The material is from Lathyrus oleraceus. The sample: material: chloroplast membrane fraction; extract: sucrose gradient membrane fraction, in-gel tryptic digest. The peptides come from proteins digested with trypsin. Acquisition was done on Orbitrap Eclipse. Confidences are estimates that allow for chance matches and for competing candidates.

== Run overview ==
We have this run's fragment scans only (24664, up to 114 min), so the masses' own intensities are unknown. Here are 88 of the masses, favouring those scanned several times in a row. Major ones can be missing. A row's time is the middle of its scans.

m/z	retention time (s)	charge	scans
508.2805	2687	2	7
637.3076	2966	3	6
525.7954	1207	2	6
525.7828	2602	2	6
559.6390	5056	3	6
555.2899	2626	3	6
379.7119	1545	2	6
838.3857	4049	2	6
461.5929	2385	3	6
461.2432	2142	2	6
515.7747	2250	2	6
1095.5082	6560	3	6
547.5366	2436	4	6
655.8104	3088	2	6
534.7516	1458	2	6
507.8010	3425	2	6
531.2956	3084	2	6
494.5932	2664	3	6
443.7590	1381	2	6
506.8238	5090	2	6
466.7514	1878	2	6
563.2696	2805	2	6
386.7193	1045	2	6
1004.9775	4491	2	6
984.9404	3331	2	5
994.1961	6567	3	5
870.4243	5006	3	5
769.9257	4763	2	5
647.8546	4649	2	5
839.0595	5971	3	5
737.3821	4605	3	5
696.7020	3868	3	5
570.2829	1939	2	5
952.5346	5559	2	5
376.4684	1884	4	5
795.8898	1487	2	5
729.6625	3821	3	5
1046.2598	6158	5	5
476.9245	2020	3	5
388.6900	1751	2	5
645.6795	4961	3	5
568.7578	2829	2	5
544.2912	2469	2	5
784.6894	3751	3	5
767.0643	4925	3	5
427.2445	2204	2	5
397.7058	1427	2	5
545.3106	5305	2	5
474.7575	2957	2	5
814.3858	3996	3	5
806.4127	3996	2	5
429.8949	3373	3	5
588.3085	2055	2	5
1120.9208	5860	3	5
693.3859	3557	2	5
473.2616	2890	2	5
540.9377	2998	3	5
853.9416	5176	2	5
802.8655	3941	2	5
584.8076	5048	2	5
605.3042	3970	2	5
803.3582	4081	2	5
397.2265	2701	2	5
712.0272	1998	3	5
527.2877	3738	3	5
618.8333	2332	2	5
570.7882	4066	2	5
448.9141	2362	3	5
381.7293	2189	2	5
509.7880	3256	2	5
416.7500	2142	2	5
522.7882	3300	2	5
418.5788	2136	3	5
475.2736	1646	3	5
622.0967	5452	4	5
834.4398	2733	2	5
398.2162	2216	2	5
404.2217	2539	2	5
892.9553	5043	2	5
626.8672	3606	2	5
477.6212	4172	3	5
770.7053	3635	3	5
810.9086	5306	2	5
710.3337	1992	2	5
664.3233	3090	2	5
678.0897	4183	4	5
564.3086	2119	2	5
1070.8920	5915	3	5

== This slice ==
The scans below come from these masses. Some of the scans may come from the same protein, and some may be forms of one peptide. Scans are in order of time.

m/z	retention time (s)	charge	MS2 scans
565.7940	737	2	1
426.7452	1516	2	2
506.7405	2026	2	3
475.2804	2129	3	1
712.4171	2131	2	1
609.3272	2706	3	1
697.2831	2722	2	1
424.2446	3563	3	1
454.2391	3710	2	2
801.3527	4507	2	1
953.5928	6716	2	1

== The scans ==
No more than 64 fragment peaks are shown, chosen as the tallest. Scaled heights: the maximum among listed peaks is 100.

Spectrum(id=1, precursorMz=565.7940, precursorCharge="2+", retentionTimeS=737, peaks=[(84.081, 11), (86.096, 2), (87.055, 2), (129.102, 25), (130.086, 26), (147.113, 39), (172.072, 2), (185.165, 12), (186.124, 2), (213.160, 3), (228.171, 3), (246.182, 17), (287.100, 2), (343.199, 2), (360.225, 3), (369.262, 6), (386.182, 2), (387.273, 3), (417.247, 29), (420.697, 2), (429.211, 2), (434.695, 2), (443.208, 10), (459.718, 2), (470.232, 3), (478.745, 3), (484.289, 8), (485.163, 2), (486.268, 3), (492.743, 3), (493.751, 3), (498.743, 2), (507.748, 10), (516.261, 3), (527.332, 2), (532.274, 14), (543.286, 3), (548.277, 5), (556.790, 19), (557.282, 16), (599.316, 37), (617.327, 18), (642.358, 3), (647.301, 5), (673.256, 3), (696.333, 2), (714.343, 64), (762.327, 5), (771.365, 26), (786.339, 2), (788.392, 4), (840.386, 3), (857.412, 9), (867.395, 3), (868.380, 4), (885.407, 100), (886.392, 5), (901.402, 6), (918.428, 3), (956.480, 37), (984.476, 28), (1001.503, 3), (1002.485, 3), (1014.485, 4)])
Peak labels: -
Candidates: not identified
Some peaks fit a peptide that may have been co-isolated: VIRDDNGNVK (2+), giving y_1 (147.113); b_2 (213.160); y_2 (246.182); y_3 (360.225); b_3 (369.262); y_4 (417.247); b_4 (484.289); b_5 (599.316)

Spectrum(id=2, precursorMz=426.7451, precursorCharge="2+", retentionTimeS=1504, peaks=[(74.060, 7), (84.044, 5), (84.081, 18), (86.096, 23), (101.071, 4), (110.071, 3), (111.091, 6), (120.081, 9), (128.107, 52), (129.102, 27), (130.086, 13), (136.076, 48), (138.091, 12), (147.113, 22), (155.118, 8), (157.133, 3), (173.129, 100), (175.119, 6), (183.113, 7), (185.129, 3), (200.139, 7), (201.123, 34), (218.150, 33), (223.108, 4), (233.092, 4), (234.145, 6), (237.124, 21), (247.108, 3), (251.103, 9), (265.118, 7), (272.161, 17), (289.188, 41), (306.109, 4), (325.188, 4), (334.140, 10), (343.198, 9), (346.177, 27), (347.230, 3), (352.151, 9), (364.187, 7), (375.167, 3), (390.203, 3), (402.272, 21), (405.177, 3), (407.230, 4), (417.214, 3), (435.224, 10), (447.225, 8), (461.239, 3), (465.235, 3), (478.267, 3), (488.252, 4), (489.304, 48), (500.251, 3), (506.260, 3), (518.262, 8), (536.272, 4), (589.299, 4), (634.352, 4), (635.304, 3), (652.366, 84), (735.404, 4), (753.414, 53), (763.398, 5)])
Peak labels: y_1 (147.113); y_2 (218.150); y_3 (289.188); y_4 (402.272); y_5 (489.304); y_6 (652.366); y_7 (753.414); b_2 (201.123); b_3 (364.187); y_1-H2O (129.102); y_1-NH3 (130.086); y_2-H2O (200.139); y_3-NH3 (272.161); y_6-H2O (634.352); y_7-H2O (735.404); b_2-H2O (183.113); b_3-H2O (346.177); a_2 (173.129); internal LA-CO (157.133); internal LA (185.129); internal YS-CO (223.108); internal YS-H2O (233.092); internal TY-CO (237.124); internal TY-H2O (247.108); internal YS (251.103); internal TY (265.118); internal TYS-H2O (334.140); internal SLAA (343.198); internal TYS (352.151); internal YSLA (435.224); internal TYSL (465.235); imm(T) (74.060); imm(K-NH3) (84.081); imm(L/I) (86.096); imm(Y) (136.076)
Candidates:
- VTYSLAAK (prob. 0.99)
Source protein: AB hydrolase-1 domain-containing protein (KIW84_036225, A0A9D5B6Q8)

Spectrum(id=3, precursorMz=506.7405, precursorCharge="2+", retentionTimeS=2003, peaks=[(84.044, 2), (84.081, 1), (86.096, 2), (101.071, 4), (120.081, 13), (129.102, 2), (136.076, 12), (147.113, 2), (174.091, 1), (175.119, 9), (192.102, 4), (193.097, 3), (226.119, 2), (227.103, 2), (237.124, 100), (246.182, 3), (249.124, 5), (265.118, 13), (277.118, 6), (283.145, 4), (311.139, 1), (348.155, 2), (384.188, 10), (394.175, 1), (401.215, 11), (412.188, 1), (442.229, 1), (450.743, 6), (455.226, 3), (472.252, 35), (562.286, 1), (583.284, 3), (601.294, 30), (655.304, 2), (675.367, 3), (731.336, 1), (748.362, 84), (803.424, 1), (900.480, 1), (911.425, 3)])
Peak labels: y_1 (175.119); y_3 (401.215); y_4 (472.252); y_5 (601.294); y_6 (748.362); y_7 (911.425); b_2 (265.118); b_3 (412.188); y_4-NH3 (455.226); y_5-H2O (583.284); y_6-NH3 (731.336); b_3-H2O (394.175); a_2 (237.124); a_3 (384.188); internal PE (227.103); internal FE-CO (249.124); internal FE (277.118); internal YF-CO (283.145); internal YF (311.139); internal FEA (348.155); imm(E-H2O) (84.044); imm(F) (120.081); imm(Y) (136.076)
Candidates:
- TYFEAPER (prob. 0.99)
Source protein: AB hydrolase-1 domain-containing protein (KIW84_052192, A0A9D4WPN5)
Further peaks fit a co-eluting peptide: IPQISNDVK (2+), giving y_1 (147.113); y_2 (246.182); y_5 (562.286); y_6 (675.367); y_7 (803.424); y_8 (900.480)

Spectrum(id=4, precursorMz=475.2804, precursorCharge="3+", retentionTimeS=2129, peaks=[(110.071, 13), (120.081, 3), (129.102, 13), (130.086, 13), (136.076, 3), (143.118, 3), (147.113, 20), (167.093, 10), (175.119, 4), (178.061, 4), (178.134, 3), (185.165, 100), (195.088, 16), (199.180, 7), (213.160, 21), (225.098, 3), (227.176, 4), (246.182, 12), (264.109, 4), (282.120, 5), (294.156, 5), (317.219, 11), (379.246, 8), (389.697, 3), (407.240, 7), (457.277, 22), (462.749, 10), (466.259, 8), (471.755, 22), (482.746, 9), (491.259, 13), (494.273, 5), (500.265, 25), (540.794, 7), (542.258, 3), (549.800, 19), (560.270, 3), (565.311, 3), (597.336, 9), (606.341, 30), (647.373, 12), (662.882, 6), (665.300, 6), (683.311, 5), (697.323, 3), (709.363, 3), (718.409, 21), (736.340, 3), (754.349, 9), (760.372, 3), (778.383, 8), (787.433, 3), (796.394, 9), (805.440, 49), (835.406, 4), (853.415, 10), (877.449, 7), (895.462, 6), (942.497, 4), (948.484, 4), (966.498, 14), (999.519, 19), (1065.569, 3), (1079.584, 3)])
Peak labels: y_1 (147.113); y_2 (246.182); y_3 (317.219); y_7 (647.373); y_8 (718.409); y_9 (805.440); y_10 (942.497); y_10²⁺ (471.755); y_11 (999.519); y_11²⁺ (500.265); y_12²⁺ (549.800); y_13²⁺ (606.341); y_14²⁺ (662.882); b_2 (213.160); y_1-H2O (129.102); y_1-NH3 (130.086); y_9-H2O (787.433); y_10-H2O²⁺ (462.749); y_11-H2O²⁺ (491.259); y_12-H2O²⁺ (540.794); y_13-H2O²⁺ (597.336); a_2 (185.165); internal GH-CO (167.093); internal GH (195.088); internal IL-CO (199.180); internal HS (225.098); internal IL (227.176); internal GHS-H2O (264.109); internal GHS (282.120); internal VGH (294.156); internal LVGH (407.240); imm(H) (110.071)
Candidates:
- VILVGHSAGSSVAVK (prob. 0.99)
Source protein: AB hydrolase-1 domain-containing protein (KIW84_052192, A0A9D4WPN5)

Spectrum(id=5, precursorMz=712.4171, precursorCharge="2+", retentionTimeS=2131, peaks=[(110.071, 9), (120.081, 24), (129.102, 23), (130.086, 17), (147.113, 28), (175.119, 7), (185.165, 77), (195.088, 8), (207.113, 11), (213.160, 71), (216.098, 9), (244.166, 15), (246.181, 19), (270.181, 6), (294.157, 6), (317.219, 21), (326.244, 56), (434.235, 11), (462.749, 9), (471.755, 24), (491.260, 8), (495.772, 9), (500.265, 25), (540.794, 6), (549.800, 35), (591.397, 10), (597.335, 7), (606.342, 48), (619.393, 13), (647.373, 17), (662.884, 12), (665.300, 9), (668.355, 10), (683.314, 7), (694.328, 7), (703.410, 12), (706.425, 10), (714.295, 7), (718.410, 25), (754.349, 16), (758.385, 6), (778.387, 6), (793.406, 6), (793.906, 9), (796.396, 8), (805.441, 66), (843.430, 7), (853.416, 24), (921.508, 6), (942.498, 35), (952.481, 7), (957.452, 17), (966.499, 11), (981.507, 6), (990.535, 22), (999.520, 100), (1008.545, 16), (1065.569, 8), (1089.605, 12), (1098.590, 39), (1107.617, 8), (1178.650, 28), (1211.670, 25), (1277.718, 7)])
Same neutral mass as scan 4, in a different charge state and at about the same time. Recurring here: scan 4's y_9, y_10, y_10²⁺, y_11, y_11²⁺, y_12²⁺, y_13²⁺ and y_14²⁺.
Peak labels: y_1 (147.113); y_2 (246.181); y_3 (317.219); y_7 (647.373); y_8 (718.410); y_9 (805.441); y_10 (942.498); y_10²⁺ (471.755); y_11 (999.520); y_11²⁺ (500.265); y_12 (1098.590); y_12²⁺ (549.800); y_13 (1211.670); y_13²⁺ (606.342); y_14²⁺ (662.884); b_2 (213.160); b_3 (326.244); b_6 (619.393); b_7 (706.425); b_10 (921.508); b_11 (1008.545); b_12 (1107.617); b_13 (1178.650); b_14 (1277.718); y_1-H2O (129.102); y_1-NH3 (130.086); y_10-H2O²⁺ (462.749); y_11-H2O (981.507); y_11-H2O²⁺ (491.260); y_12-H2O²⁺ (540.794); y_13-H2O²⁺ (597.335); b_11-H2O (990.535); b_11-H2O²⁺ (495.772); b_12-H2O (1089.605); a_2 (185.165); a_6 (591.397); precursor-H2O²⁺ (703.410); internal GH (195.088); internal SAG (216.098); internal LVG (270.181); internal VGH (294.157); imm(H) (110.071)
Candidates:
- VILVGHSAGSSVAVK (prob. 0.99)
Source protein: AB hydrolase-1 domain-containing protein (KIW84_052192, A0A9D4WPN5)

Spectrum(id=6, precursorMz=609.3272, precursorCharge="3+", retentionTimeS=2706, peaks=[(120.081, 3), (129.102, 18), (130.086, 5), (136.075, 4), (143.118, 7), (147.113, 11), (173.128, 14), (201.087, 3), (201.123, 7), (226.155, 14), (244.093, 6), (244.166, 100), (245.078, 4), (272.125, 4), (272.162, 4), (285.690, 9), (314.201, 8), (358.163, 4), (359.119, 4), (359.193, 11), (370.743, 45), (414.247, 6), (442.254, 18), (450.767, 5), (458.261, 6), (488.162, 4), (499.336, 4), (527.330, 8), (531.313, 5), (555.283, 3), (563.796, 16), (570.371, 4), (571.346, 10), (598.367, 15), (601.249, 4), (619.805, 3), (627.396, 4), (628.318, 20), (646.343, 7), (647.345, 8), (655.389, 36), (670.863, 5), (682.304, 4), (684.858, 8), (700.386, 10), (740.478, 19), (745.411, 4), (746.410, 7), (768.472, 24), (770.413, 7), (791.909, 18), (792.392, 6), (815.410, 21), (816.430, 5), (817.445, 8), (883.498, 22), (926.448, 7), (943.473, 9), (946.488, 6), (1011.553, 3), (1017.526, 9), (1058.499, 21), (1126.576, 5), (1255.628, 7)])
Peak labels: y_1 (147.113); y_2 (244.166); y_3 (359.193); y_4 (458.261); y_5 (571.346); y_6 (700.386); y_7 (815.410); y_8 (943.473); y_9 (1058.499); b_3 (414.247); b_4 (527.330); b_5 (598.367); b_6 (655.389); b_7 (768.472); b_8 (883.498); b_8²⁺ (442.254); b_9 (1011.553); b_10 (1126.576); b_10²⁺ (563.796); b_11 (1255.628); b_11²⁺ (628.318); b_12²⁺ (684.858); b_14²⁺ (791.909); y_1-H2O (129.102); y_1-NH3 (130.086); y_2-H2O (226.155); y_8-NH3 (926.448); b_10-NH3²⁺ (555.283); b_11-NH3²⁺ (619.805); a_4 (499.336); a_5 (570.371); a_6 (627.396); a_7 (740.478); internal DQ (244.093); internal DE (245.078); internal DEL (358.163); internal DQD (359.119); internal DQDE (488.162)
Candidates:
- RKEIAGIDQDELVDPK (prob. 0.99)
Source protein: AB hydrolase-1 domain-containing protein (KIW84_052192, A0A9D4WPN5)

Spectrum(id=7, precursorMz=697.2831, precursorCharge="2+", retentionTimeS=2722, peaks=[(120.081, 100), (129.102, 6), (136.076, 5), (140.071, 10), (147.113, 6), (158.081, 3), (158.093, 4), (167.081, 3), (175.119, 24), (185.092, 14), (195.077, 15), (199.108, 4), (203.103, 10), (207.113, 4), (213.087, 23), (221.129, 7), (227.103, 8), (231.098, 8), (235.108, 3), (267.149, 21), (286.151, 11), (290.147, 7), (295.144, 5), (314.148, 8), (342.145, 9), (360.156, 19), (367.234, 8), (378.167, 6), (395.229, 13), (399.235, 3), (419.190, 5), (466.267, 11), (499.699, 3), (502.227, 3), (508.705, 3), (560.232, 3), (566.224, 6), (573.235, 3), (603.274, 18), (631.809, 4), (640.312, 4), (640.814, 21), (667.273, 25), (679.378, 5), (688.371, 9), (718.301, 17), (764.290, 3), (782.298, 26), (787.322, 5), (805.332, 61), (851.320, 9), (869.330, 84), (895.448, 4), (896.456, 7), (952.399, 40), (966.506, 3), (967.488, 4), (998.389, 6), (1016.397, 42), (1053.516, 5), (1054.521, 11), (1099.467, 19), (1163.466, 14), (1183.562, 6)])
Peak labels: y_1 (175.119); y_2 (290.147); y_3 (419.190); y_4 (566.224); y_5 (667.273); y_6 (782.298); y_7 (869.330); y_8 (1016.397); y_8²⁺ (508.705); y_9 (1163.466); b_2 (231.098); b_3 (378.167); y_1-NH3 (158.093); y_4-CH4SO (502.227); y_5-CH4SO (603.274); y_6-CH4SO (718.301); y_6-H2O (764.290); y_7-CH4SO (805.332); y_7-H2O (851.320); y_8-CH4SO (952.399); y_8-H2O (998.389); y_8-H2O²⁺ (499.699); y_9-CH4SO (1099.467); y_9-H2O²⁺ (573.235); b_2-H2O (213.087); b_3-H2O (360.156); a_2 (203.103); internal FS-CO (207.113); internal FS (235.108); internal FF-CO (267.149); internal FF (295.144); imm(F) (120.081)
Candidates:
- ETFFSDTM[Oxidation]EDR (prob. 0.99)
Source protein: AB hydrolase-1 domain-containing protein (KIW84_036225, A0A9D5B6Q8)

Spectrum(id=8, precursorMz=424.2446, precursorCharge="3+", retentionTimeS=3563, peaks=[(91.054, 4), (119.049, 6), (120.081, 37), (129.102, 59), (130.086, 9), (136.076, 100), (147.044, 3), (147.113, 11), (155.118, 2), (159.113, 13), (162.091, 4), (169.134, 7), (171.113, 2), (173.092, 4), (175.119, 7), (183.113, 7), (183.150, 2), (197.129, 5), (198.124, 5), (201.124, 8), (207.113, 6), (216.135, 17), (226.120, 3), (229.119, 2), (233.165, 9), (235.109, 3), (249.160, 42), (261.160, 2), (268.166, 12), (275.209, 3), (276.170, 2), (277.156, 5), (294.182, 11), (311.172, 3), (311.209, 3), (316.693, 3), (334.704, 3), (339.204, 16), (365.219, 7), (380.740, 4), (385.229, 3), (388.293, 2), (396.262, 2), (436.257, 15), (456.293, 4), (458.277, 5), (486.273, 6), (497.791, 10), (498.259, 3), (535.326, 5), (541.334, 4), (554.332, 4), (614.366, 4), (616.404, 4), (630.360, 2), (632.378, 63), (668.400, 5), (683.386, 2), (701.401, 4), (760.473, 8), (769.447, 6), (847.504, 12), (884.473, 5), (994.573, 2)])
Peak labels: y_1 (147.113); y_2 (294.182); y_3 (365.219); y_3²⁺ (183.113); y_4 (436.257); y_5 (535.326); y_5²⁺ (268.166); y_6 (632.378); y_6²⁺ (316.693); y_7 (760.473); y_7²⁺ (380.740); y_8 (847.504); y_9 (994.573); y_9²⁺ (497.791); y_10²⁺ (554.332); b_2 (277.156); y_1-H2O (129.102); y_1-NH3 (130.086); y_2-H2O (276.170); b_5-H2O²⁺ (311.172); a_2 (249.160); internal PV-CO (169.134); internal VA (171.113); internal PV (197.129); internal SK-H2O (198.124); internal FS-CO (207.113); internal SK (216.135); internal LF-CO (233.165); internal FS (235.109); internal LF (261.160); internal PVAA (339.204); internal KPVA (396.262); internal PVAAF (486.273); imm(F) (120.081); imm(Y) (136.076)
Candidates:
- YLFSKPVAAFK (prob. 0.99)
Source protein: AB hydrolase-1 domain-containing protein (KIW84_036225, A0A9D5B6Q8)

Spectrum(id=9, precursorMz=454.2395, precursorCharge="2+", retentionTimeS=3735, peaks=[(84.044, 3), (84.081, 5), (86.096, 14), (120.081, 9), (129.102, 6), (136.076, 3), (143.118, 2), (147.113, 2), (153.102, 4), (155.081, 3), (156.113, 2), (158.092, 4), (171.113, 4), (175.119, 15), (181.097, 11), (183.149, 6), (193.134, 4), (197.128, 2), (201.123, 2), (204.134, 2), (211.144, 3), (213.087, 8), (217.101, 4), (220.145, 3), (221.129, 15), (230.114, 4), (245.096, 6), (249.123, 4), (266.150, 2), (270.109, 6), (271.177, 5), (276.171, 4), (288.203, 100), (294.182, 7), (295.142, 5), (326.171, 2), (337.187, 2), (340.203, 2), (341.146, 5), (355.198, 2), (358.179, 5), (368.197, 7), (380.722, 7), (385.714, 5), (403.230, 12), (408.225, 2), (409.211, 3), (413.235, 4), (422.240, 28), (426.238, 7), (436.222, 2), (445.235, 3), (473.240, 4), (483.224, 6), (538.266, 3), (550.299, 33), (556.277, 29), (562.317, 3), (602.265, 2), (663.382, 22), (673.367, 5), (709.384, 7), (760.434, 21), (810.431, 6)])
Peak labels: y_1 (175.119); y_2 (288.203); y_3 (403.230); y_4 (550.299); y_5 (663.382); y_6 (760.434); y_6²⁺ (380.722); b_2 (245.096); b_3 (358.179); y_1-NH3 (158.092); y_2-NH3 (271.177); b_2-CH4SO (181.097); b_3-CH4SO (294.182); b_5-CH4SO (556.277); b_5-H2O (602.265); a_2 (217.101); precursor-CH4SO²⁺ (422.240); precursor-H2O²⁺ (445.235); internal PL-CO (183.149); internal PL (211.144); internal PLFD (473.240); imm(L/I) (86.096); imm(F) (120.081)
Candidates:
- M[Oxidation]PLFDLR (prob. 0.99)
Source protein: AB hydrolase-1 domain-containing protein (KIW84_036225, A0A9D5B6Q8)

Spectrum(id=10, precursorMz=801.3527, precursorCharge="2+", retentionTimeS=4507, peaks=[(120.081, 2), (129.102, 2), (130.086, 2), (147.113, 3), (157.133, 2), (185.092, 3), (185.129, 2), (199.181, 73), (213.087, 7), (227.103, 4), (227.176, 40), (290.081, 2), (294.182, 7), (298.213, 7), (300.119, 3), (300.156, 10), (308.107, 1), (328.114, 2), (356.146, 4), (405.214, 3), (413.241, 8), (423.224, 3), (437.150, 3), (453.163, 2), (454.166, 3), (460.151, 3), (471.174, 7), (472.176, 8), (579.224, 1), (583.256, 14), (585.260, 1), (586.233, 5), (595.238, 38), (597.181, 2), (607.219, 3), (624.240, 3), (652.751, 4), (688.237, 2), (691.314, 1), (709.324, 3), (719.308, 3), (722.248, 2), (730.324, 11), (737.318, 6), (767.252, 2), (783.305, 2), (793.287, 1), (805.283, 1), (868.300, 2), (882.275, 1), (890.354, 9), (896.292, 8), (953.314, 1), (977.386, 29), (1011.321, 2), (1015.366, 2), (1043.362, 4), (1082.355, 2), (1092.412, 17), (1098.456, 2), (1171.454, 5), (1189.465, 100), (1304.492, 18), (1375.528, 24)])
Peak labels: y_1 (147.113); y_2 (294.182); y_3 (423.224); y_4 (583.256); y_5 (730.324); y_6 (890.354); y_7 (977.386); y_8 (1092.412); y_9 (1189.465); y_9²⁺ (595.238); y_10 (1304.492); y_10²⁺ (652.751); y_11 (1375.528); b_2 (227.176); b_3 (298.213); b_4 (413.241); y_1-H2O (129.102); y_1-NH3 (130.086); y_3-H2O (405.214); y_9-H2O (1171.454); y_9-H2O²⁺ (586.233); a_2 (199.181); internal LA-CO (157.133); internal DP-CO (185.092); internal LA (185.129); internal DP (213.087); internal C[Carbamidomethyl]E (290.081); internal PDS (300.119); internal LAD (300.156); internal C[Carbamidomethyl]F (308.107); internal DPD (328.114); internal FC[Carbamidomethyl]E (437.150); internal PDSC[Carbamidomethyl] (460.151); internal C[Carbamidomethyl]FC[Carbamidomethyl]E (597.181); internal PDSC[Carbamidomethyl]F (607.219); internal PDSC[Carbamidomethyl]FC[Carbamidomethyl] (767.252); imm(F) (120.081)
Candidates:
- LLADPDSC[Carbamidomethyl]FC[Carbamidomethyl]EFK (prob. 0.99)
Source protein: AB hydrolase-1 domain-containing protein (KIW84_052192, A0A9D4WPN5)

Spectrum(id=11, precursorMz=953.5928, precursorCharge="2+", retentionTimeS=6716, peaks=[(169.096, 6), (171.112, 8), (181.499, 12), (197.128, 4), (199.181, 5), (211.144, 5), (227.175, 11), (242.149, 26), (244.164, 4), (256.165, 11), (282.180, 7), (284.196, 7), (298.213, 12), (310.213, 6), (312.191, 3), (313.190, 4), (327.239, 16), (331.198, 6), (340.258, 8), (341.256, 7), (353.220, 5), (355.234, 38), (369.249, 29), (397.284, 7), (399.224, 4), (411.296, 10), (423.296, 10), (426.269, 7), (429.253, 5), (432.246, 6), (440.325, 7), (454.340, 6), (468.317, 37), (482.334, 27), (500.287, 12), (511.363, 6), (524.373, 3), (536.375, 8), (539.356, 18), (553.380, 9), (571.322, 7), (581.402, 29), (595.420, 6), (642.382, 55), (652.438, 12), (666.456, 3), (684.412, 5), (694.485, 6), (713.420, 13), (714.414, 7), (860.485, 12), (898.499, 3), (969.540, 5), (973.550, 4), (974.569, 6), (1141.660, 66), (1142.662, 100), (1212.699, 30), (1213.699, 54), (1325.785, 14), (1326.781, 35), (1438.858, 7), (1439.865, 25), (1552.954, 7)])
Peak labels: y_2 (244.164); y_3 (331.198); y_4 (432.246); y_6 (642.382); y_7 (713.420); y_8 (860.485); y_11 (1141.660); y_12 (1212.699); y_13 (1325.785); y_14 (1438.858); b_2 (171.112); b_3 (242.149); b_4 (355.234); b_5 (468.317); b_6 (581.402); b_7 (694.485); y_3-H2O (313.190); a_4 (327.239); a_5 (440.325); internal AAL (256.165); internal IAP (282.180); internal ALI (298.213); internal PLT (312.191); internal LIL (340.258); internal IAPA (353.220); internal AALI (369.249); internal PLTS (399.224); internal ALIL (411.296); internal PAIFA (500.287)
Candidates:
- VAALILIAPAIFAPLTSPK (prob. 0.99)
Source protein: AB hydrolase-1 domain-containing protein (KIW84_052192, A0A9D4WPN5)

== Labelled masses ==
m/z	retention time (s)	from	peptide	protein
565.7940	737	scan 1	unassigned	-
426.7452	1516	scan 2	VTYSLAAK	AB hydrolase-1 domain-containing protein (A0A9D5B6Q8)
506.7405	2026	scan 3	TYFEAPER	AB hydrolase-1 domain-containing protein (A0A9D4WPN5)
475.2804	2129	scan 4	VILVGHSAGSSVAVK	AB hydrolase-1 domain-containing protein (A0A9D4WPN5)
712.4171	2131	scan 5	VILVGHSAGSSVAVK	AB hydrolase-1 domain-containing protein (A0A9D4WPN5)
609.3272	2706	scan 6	RKEIAGIDQDELVDPK	AB hydrolase-1 domain-containing protein (A0A9D4WPN5)
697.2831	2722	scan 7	ETFFSDTM[Oxidation]EDR	AB hydrolase-1 domain-containing protein (A0A9D5B6Q8)
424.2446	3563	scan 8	YLFSKPVAAFK	AB hydrolase-1 domain-containing protein (A0A9D5B6Q8)
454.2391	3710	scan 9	M[Oxidation]PLFDLR	AB hydrolase-1 domain-containing protein (A0A9D5B6Q8)
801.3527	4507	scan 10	LLADPDSC[Carbamidomethyl]FC[Carbamidomethyl]EFK	AB hydrolase-1 domain-containing protein (A0A9D4WPN5)
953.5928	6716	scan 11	VAALILIAPAIFAPLTSPK	AB hydrolase-1 domain-containing protein (A0A9D4WPN5)

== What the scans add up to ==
- Scans 2, 7, 8 and 9: 4 peptides of AB hydrolase-1 domain-containing protein (KIW84_036225, A0A9D5B6Q8). These scans cover residues 202-220, 231-241 and 256-262 of its 339 residues.
- Scans 3, 4, 5, 6, 10 and 11: 5 peptides of AB hydrolase-1 domain-containing protein (KIW84_052192, A0A9D4WPN5). These scans cover residues 71-99 and 203-244 of its 462 residues.